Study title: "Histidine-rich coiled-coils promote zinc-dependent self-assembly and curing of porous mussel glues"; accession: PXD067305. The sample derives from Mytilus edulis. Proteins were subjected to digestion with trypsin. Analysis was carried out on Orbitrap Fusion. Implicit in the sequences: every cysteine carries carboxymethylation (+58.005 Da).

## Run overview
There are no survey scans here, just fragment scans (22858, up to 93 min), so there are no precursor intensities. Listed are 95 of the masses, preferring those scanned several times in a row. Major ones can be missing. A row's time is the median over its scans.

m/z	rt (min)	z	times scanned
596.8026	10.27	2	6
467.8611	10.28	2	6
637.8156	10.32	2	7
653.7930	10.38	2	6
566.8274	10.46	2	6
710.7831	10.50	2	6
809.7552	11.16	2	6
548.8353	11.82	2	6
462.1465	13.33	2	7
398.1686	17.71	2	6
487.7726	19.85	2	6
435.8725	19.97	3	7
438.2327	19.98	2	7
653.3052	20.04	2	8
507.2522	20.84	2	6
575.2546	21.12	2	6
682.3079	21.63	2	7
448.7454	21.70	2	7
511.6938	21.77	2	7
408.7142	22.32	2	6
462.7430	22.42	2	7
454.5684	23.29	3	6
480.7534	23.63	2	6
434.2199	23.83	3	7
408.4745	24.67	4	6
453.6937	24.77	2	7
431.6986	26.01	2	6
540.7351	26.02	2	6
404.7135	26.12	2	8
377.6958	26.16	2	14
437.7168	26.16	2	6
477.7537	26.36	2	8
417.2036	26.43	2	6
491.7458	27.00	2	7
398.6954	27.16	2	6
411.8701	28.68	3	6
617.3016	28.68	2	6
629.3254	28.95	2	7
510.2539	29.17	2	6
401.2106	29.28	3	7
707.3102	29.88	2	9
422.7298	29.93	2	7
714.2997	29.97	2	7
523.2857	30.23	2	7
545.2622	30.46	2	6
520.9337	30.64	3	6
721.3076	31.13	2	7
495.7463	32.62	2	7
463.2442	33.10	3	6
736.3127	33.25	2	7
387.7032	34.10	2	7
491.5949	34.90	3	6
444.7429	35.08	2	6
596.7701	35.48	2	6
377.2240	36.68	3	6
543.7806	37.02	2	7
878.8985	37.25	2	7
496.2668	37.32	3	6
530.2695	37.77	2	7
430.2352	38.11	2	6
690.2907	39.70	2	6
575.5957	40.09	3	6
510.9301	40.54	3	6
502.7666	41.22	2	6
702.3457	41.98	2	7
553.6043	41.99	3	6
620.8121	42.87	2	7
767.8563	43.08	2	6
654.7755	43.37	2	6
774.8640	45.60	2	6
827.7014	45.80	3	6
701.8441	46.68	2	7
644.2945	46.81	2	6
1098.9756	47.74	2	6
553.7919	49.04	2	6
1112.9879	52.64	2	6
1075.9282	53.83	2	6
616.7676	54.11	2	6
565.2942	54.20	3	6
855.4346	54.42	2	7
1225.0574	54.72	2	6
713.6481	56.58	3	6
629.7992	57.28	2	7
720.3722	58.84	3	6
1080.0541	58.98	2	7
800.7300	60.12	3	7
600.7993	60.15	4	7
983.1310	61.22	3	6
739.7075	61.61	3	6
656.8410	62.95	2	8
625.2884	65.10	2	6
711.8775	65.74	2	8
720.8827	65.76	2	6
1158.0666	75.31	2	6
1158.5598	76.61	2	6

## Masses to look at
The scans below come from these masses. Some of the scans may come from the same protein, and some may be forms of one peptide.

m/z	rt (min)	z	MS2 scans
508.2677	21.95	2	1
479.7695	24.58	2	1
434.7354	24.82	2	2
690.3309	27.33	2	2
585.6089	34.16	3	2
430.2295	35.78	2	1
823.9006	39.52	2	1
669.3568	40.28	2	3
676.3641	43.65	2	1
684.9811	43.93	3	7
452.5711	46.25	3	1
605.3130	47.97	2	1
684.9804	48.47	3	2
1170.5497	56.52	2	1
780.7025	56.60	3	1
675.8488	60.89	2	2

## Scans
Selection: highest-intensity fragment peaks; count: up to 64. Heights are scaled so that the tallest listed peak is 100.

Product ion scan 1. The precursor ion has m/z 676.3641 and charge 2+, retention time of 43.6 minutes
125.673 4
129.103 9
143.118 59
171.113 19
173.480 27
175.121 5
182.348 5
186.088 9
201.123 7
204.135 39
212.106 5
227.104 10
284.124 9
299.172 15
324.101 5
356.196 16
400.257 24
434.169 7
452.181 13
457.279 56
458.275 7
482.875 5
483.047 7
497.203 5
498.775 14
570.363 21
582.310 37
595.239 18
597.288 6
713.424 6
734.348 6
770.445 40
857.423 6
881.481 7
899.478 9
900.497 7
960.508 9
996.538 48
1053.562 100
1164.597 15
Fragment annotation: y1-H2O at 129.103, a2 at 143.118, b2 at 171.113, internal QG at 186.088, y2 at 204.135, internal PE at 227.104, internal GPE at 284.124, b3 at 299.172, b4 at 356.196, y4 at 400.257, y5 at 457.279, y10++ at 498.775, y6 at 570.363, y12-H2O++ at 582.310, internal PEGE[Methyl]LG at 597.288, y7 at 713.424, y8 at 770.445, y9-H2O at 881.481, y9 at 899.478, y10 at 996.538, y11 at 1053.562, y12-NH3 at 1164.597
Sequences that fit: {"GIQGPEGE[Methyl]LGPVGK": "good"}

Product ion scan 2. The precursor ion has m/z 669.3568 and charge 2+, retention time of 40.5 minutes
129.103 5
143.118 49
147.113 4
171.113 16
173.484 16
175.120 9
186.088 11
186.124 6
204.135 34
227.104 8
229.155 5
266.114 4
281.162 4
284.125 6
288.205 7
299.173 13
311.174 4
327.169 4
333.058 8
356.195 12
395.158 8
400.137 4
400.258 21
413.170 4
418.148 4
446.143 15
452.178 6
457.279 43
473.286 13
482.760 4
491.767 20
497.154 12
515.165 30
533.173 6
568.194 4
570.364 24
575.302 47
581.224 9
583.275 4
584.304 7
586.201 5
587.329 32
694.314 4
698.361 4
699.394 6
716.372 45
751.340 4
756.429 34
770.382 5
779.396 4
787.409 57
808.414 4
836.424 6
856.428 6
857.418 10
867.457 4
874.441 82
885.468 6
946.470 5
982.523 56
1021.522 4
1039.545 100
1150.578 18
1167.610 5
Against scan 1, this peptide measures about 14.01 Da lighter. Recurring here: scan 1's b2, b3, b4, y2, y4, y5 and y6. Moved by the same mass, divided by the ion's charge: that scan's y8 to 756.429, y9 to 885.468, y10 to 982.523, y10++ to 491.767, y11 to 1039.545.
Fragment annotation: y1-H2O at 129.103, a2 at 143.118, y1 at 147.113, b2 at 171.113, internal QG at 186.088, y2-H2O at 186.124, y2 at 204.135, internal PE at 227.104, internal GPE-H2O at 266.114, b3-H2O at 281.162, internal GPE at 284.125, b3 at 299.173, internal GPVG at 311.174, b4 at 356.195, y4 at 400.258, internal PEGE at 413.170, y5 at 457.279, y10-H2O++ at 482.760, y10++ at 491.767, y6 at 570.364, y12-H2O++ at 575.302, internal PEGELG at 583.275, y12++ at 584.304, y8 at 756.429, y9-H2O at 867.457, y9 at 885.468, y10 at 982.523, y11 at 1039.545, y12-NH3 at 1150.578, y12 at 1167.610
Sequences that fit: {"GIQGPEGELGPVGK": "firm"}

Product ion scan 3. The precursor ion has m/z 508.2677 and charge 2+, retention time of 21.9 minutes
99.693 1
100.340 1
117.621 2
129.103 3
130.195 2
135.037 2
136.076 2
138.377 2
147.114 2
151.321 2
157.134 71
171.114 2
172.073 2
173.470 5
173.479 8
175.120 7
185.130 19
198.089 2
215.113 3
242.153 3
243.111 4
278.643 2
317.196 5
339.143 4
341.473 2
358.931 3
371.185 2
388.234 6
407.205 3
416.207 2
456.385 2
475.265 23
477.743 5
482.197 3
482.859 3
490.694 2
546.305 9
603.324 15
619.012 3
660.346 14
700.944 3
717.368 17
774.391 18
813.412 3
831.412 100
Fragment annotation: a2 at 157.134, internal LG at 171.114, internal GGG at 172.073, y1 at 175.120, b2 at 185.130, b3 at 242.153, internal GGGA at 243.111, y3 at 317.196, y4 at 388.234, y11-H2O++ at 407.205, y11++ at 416.207, y5 at 475.265, y6 at 546.305, y7 at 603.324, y8 at 660.346, y9 at 717.368, y10 at 774.391, y11 at 831.412
Sequences that fit: {"ALGGGGGASAAAR": "firm"}

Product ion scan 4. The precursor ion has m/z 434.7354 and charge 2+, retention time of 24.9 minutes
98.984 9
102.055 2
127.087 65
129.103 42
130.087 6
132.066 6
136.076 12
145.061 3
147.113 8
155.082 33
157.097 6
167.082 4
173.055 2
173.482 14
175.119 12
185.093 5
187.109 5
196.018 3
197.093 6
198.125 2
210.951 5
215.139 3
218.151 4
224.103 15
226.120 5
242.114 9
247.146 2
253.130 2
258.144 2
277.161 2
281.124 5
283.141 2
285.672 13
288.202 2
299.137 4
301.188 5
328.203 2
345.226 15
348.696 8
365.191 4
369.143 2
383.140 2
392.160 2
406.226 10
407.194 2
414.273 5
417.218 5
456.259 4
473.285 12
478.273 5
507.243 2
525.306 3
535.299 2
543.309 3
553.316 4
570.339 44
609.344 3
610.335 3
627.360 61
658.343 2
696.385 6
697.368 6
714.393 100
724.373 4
Fragment annotation: a2 at 127.087, internal SG at 145.061, b2 at 155.082, internal PS-CO at 157.097, internal PS-H2O at 167.082, y1 at 175.119, internal PS at 185.093, internal PQ-CO at 198.125, b3-H2O at 224.103, internal PQ at 226.120, b3 at 242.114, y5-NH3++ at 277.161, b4-H2O at 281.124, internal GPQ at 283.141, y5++ at 285.672, y2 at 288.202, b4 at 299.137, y3-NH3 at 328.203, y3 at 345.226, y7-H2O++ at 348.696, y8++ at 406.226, y4-NH3 at 456.259, y4 at 473.285, y5-NH3 at 553.316, y5 at 570.339, y6-NH3 at 610.335, y6 at 627.360, y7-H2O at 696.385, y7-NH3 at 697.368, y7 at 714.393
Sequences that fit: {"GPSGPQGLR": "firm"}

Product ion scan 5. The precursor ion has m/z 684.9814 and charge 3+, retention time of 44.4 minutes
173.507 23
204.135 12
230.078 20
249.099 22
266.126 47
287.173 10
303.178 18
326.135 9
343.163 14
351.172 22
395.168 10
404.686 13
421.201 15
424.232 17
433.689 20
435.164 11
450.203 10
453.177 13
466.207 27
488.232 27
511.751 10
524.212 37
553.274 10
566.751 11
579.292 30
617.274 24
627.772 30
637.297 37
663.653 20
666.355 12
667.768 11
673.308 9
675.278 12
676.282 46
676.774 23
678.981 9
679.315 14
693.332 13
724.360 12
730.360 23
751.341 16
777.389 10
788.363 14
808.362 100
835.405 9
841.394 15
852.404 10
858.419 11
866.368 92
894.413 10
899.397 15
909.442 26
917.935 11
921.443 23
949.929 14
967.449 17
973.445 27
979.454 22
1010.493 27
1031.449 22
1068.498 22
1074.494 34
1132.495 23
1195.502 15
Fragment annotation: no ion series assigned
Sequences that fit: not identified

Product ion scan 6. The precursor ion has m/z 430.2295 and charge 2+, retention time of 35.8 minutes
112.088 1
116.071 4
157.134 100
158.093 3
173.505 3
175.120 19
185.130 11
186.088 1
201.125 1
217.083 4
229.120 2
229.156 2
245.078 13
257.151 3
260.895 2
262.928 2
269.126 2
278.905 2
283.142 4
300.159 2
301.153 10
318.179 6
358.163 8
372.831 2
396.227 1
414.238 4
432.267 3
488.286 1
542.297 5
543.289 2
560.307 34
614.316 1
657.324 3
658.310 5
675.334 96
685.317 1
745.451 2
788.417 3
Fragment annotation: a2 at 157.134, b2 at 185.130, internal LD-CO at 201.125, internal LD at 229.120, b3 at 300.159, y3-NH3 at 301.153, y3 at 318.179, internal DE[Methyl]V at 358.163, y5-H2O at 542.297, y5 at 560.307, y6-H2O at 657.324, y6-NH3 at 658.310, y6 at 675.334, y7 at 788.417
Sequences that fit: {"ALDE[Methyl]VNGK": "good"}

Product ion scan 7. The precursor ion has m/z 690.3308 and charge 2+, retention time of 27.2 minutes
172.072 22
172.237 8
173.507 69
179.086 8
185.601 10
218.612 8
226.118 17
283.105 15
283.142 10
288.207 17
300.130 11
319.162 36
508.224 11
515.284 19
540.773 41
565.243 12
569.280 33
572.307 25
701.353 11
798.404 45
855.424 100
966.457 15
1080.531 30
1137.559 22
Fragment annotation: b2 at 172.072, internal PQ at 226.118, b4-NH3 at 283.105, internal GPQ at 283.142, b4 at 300.130, y3 at 319.162, y5 at 515.284, y11++ at 540.773, b7-NH3 at 565.243, y12++ at 569.280, y6 at 572.307, y7 at 701.353, y8 at 798.404, y9 at 855.424, y10-NH3 at 966.457, y11 at 1080.531, y12 at 1137.559
Sequences that fit: {"GNAGPQGPEGPVGDK": "firm"}

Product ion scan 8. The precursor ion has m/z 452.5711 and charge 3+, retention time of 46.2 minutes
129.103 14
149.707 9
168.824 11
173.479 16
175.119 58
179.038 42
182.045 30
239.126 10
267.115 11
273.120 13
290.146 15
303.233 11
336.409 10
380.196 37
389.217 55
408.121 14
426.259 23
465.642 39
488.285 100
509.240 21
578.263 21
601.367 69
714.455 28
Fragment annotation: y1 at 175.119, y2-NH3 at 273.120, y2 at 290.146, internal IEH at 380.196, y3 at 389.217, y7++ at 426.259, y4 at 488.285, b5-CH4SO at 578.263, y5 at 601.367, y6 at 714.455
Sequences that fit: {"DM[Oxidation]IEHLLVVDR": "firm"}

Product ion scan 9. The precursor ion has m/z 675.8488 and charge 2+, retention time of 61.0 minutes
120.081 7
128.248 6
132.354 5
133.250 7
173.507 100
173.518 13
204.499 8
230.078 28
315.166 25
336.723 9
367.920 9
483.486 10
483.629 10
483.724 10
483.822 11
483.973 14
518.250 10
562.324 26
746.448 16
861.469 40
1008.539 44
Fragment annotation: F immonium at 120.081, b3 at 230.078, internal QSV at 315.166, y5 at 562.324, y7 at 746.448, y8 at 861.469, y9 at 1008.539
Sequences that fit: {"GGDLFDAITQSVK": "good"}

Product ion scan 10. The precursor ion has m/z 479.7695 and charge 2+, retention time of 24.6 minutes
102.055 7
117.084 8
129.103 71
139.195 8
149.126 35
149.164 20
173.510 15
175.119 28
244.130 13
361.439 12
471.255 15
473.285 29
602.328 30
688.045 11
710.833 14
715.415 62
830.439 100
Fragment annotation: E immonium at 102.055, y1 at 175.119, b2 at 244.130, p-NH3++ at 471.255, y4 at 473.285, y5 at 602.328, y6 at 715.415, y7 at 830.439
Sequences that fit: {"KDLELNAR": "firm"}

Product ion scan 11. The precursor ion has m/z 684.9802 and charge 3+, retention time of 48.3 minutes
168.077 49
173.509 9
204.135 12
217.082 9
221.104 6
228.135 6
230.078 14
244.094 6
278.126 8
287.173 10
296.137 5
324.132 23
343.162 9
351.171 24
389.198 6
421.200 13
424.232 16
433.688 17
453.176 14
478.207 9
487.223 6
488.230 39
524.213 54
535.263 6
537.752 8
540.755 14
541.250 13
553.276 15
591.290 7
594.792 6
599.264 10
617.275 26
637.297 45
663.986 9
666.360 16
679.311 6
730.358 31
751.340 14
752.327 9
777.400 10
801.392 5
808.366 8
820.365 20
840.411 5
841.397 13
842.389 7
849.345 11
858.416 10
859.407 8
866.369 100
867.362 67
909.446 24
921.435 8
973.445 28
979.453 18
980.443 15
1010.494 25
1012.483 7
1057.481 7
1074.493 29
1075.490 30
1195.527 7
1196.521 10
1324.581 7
Fragment annotation: no ion series assigned
Sequences that fit: no confident match

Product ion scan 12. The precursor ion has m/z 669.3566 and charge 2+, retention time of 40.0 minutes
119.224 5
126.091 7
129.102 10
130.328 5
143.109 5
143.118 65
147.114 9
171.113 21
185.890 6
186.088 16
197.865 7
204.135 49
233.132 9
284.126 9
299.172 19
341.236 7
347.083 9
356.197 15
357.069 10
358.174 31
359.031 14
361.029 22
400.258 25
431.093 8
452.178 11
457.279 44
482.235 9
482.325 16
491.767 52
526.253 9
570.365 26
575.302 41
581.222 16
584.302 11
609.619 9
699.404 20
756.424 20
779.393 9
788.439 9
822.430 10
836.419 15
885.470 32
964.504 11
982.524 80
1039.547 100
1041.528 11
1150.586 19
The same precursor as scan 2 and at about the same time. Shared peaks include scan 2's y5, y6, y8, y9, y10, y10++, y11 and y12++.
Fragment annotation: y1-H2O at 129.102, a2 at 143.118, y1 at 147.114, b2 at 171.113, internal QG at 186.088, y2 at 204.135, internal GPE at 284.126, b3 at 299.172, b4 at 356.197, y4 at 400.258, y5 at 457.279, y10++ at 491.767, internal PEGEL at 526.253, y6 at 570.365, y12-H2O++ at 575.302, y12++ at 584.302, y7 at 699.404, y8 at 756.424, y9 at 885.470, y10-H2O at 964.504, y10 at 982.524, y11 at 1039.547, y12-NH3 at 1150.586
Sequences that fit: {"GIQGPEGELGPVGK": "firm"}

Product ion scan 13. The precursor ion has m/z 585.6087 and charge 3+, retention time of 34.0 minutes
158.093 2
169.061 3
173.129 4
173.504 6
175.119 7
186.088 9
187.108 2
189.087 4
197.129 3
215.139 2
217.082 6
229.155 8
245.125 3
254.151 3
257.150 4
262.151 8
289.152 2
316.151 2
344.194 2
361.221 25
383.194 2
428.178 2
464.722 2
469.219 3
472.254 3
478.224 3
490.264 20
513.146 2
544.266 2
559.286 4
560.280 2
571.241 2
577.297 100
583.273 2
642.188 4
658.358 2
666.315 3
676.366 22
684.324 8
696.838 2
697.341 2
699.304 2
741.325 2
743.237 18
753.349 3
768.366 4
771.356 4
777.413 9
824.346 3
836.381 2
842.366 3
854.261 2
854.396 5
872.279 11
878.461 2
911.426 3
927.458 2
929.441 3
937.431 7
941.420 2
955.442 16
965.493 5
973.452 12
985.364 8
Fragment annotation: no ion series assigned
Sequences that fit: no peptide assigned

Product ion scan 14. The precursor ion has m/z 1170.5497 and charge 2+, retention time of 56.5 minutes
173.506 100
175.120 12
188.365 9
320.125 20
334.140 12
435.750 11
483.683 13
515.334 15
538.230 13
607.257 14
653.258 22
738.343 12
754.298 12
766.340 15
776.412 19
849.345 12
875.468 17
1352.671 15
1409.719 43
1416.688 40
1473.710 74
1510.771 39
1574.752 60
Fragment annotation: y1 at 175.120, b3 at 320.125, internal DFA at 334.140, y4 at 515.334, b5 at 538.230, b6 at 653.258, a7 at 738.343, b7 at 766.340, y6 at 776.412, y7 at 875.468, y13-CH4SO at 1409.719, y12 at 1416.688, y13 at 1473.710, y14-CH4SO at 1510.771, y14 at 1574.752
Sequences that fit: {"FGDFADITGPNSNEVNM[Oxidation]QLVR": "firm"}

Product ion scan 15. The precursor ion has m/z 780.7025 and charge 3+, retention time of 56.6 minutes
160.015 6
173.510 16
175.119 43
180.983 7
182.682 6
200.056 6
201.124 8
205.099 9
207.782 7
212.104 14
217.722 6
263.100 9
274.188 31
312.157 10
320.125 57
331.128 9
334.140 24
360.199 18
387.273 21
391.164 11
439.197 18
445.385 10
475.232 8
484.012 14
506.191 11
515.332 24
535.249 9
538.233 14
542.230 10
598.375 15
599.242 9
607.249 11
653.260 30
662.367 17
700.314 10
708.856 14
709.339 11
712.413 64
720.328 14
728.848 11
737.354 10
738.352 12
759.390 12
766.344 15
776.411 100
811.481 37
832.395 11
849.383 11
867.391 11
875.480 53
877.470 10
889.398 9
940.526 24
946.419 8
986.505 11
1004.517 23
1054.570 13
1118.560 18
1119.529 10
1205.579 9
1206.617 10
Same neutral mass as scan 14, in a different charge state and at about the same time. Shared peaks include that scan's b3, b5, b6, b7, y1, y4, y6 and y7.
Fragment annotation: y1 at 175.119, b2 at 205.099, internal PN at 212.104, y2 at 274.188, b3 at 320.125, internal SNE at 331.128, internal DFA at 334.140, y3 at 387.273, internal GDFA at 391.164, y4 at 515.332, b5 at 538.233, b6 at 653.260, y5 at 662.367, y12++ at 708.856, y6-CH4SO at 712.413, y13-NH3++ at 728.848, y13++ at 737.354, a7 at 738.352, y6-NH3 at 759.390, b7 at 766.344, y6 at 776.411, y7-CH4SO at 811.481, b8-H2O at 849.383, b8 at 867.391, y7 at 875.480, y8-CH4SO at 940.526, y8-H2O at 986.505, y8 at 1004.517, y9-CH4SO at 1054.570, y9 at 1118.560
Sequences that fit: {"FGDFADITGPNSNEVNM[Oxidation]QLVR": "firm"}

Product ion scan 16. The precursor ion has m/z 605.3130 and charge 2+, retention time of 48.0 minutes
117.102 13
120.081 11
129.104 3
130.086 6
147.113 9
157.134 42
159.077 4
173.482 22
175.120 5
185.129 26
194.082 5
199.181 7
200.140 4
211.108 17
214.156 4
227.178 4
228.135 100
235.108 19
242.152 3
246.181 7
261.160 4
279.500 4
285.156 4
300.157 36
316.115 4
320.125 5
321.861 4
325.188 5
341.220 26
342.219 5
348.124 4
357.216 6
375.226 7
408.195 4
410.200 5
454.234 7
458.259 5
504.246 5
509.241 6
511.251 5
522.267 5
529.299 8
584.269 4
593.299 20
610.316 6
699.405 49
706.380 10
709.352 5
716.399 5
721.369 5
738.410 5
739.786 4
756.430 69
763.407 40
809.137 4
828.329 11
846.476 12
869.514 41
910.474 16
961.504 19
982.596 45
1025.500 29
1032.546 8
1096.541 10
Fragment annotation: F immonium at 120.081, y1-H2O at 129.104, y1-NH3 at 130.086, y1 at 147.113, a2 at 157.134, b2 at 185.129, internal GLA at 242.152, y2 at 246.181, b3 at 300.157, internal DFG at 320.125, internal AM[Oxidation]E at 348.124, y3-H2O at 357.216, y3 at 375.226, y4-CH4SO at 458.259, b5 at 504.246, y4 at 522.267, y5-CH4SO at 529.299, y5 at 593.299, y7-CH4SO at 699.405, y6 at 706.380, y7 at 763.407, y8-CH4SO at 846.476, y8 at 910.474, y9-CH4SO at 961.504, y9 at 1025.500, y10-CH4SO at 1032.546, y10 at 1096.541
Sequences that fit: {"LADFGLAM[Oxidation]EVK": "firm"}

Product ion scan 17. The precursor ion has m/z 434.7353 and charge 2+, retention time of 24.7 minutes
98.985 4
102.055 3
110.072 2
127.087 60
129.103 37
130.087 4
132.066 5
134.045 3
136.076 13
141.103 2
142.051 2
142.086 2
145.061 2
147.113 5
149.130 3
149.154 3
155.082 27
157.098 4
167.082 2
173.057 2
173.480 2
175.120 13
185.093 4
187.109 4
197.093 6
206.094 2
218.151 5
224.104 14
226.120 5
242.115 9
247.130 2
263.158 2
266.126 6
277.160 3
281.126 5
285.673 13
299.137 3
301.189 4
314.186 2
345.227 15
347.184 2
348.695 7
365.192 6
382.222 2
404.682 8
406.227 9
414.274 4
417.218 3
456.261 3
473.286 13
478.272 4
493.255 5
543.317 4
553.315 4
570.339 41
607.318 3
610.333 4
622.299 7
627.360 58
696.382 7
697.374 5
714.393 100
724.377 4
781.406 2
The same precursor as scan 4 and at about the same time. Recurring here: that scan's y1, y3, y4, y5, y5++, y6, y7 and y8++.
Fragment annotation: a2 at 127.087, internal SG at 145.061, b2 at 155.082, internal PS-CO at 157.098, internal PS-H2O at 167.082, y1 at 175.120, internal PS at 185.093, b3-H2O at 224.104, internal PQ at 226.120, b3 at 242.115, y5-NH3++ at 277.160, b4-H2O at 281.126, y5++ at 285.673, b4 at 299.137, y6++ at 314.186, y3 at 345.227, y7-H2O++ at 348.695, y8++ at 406.227, y4-NH3 at 456.261, y4 at 473.286, y5-NH3 at 553.315, y5 at 570.339, y6-NH3 at 610.333, y6 at 627.360, y7-H2O at 696.382, y7 at 714.393
Sequences that fit: {"GPSGPQGLR": "firm"}

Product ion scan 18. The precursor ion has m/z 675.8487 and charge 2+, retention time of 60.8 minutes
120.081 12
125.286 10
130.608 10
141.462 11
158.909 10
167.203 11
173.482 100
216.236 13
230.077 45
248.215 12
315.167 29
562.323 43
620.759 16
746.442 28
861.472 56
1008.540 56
The same precursor as scan 9 and at about the same time. Shared peaks include that scan's b3, y5, y7, y8 and y9.
Fragment annotation: F immonium at 120.081, b3 at 230.077, internal QSV at 315.167, y5 at 562.323, y7 at 746.442, y8 at 861.472, y9 at 1008.540
Sequences that fit: {"GGDLFDAITQSVK": "good"}

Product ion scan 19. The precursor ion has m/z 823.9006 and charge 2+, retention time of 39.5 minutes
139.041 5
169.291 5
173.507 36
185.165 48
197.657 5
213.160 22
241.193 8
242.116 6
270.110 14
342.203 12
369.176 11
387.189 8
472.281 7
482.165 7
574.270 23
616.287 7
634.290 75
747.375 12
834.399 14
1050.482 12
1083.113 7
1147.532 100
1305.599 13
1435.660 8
Fragment annotation: a2 at 185.165, b2 at 213.160, b3 at 342.203, y11++ at 574.270, y6 at 634.290, y7 at 747.375, y8 at 834.399, y10 at 1050.482, y11 at 1147.532, y13 at 1305.599
Sequences that fit: {"VIEGTPSESLPAACSK": "good"}

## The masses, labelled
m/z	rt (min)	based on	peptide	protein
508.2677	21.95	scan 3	ALGGGGGASAAAR	Nongradient byssal (O76271)
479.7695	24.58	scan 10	KDLELNAR	non-specific serine/threonine protein kinase (A0A8S3TMB2)
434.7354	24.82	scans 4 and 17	GPSGPQGLR	Nongradient byssal (O76271)
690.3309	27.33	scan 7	GNAGPQGPEGPVGDK	Nongradient byssal (O76271)
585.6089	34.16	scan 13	unassigned	-
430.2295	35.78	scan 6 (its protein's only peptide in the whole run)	ALDE[Methyl]VNGK	Outer dynein arm-docking complex subunit 4 (A0A8S3T2W3) (rests on one peptide)
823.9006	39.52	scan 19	VIEGTPSESLPAACSK	Transgelin (A0A8S3UAI8)
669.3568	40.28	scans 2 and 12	GIQGPEGELGPVGK	Nongradient byssal (O76271)
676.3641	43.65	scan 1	GIQGPEGE[Methyl]LGPVGK	Nongradient byssal (O76271)
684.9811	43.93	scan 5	unassigned	-
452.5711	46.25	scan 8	DM[Oxidation]IEHLLVVDR	non-specific serine/threonine protein kinase (A0A8S3TMB2)
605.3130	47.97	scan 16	LADFGLAM[Oxidation]EVK	non-specific serine/threonine protein kinase (A0A8S3TMB2)
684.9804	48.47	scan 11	unassigned	-
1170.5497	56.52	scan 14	FGDFADITGPNSNEVNM[Oxidation]QLVR	Nongradient byssal (O76271)
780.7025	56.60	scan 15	FGDFADITGPNSNEVNM[Oxidation]QLVR	Nongradient byssal (O76271)
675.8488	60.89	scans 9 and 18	GGDLFDAITQSVK	non-specific serine/threonine protein kinase (A0A8S3TMB2)

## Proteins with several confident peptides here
- Scans 1, 2, 3, 4, 7, 12, 14, 15 and 17: 5 peptides of Nongradient byssal (O76271). These scans cover residues 94-106, 478-492, 538-551, 628-636 and 668-688 of its 904 residues.
- Scans 8, 9, 10, 16 and 18: 4 peptides of non-specific serine/threonine protein kinase (MEDL_47241, A0A8S3TMB2). These scans cover residues 628-640, 689-699, 780-790 and 829-836 of its 856 residues.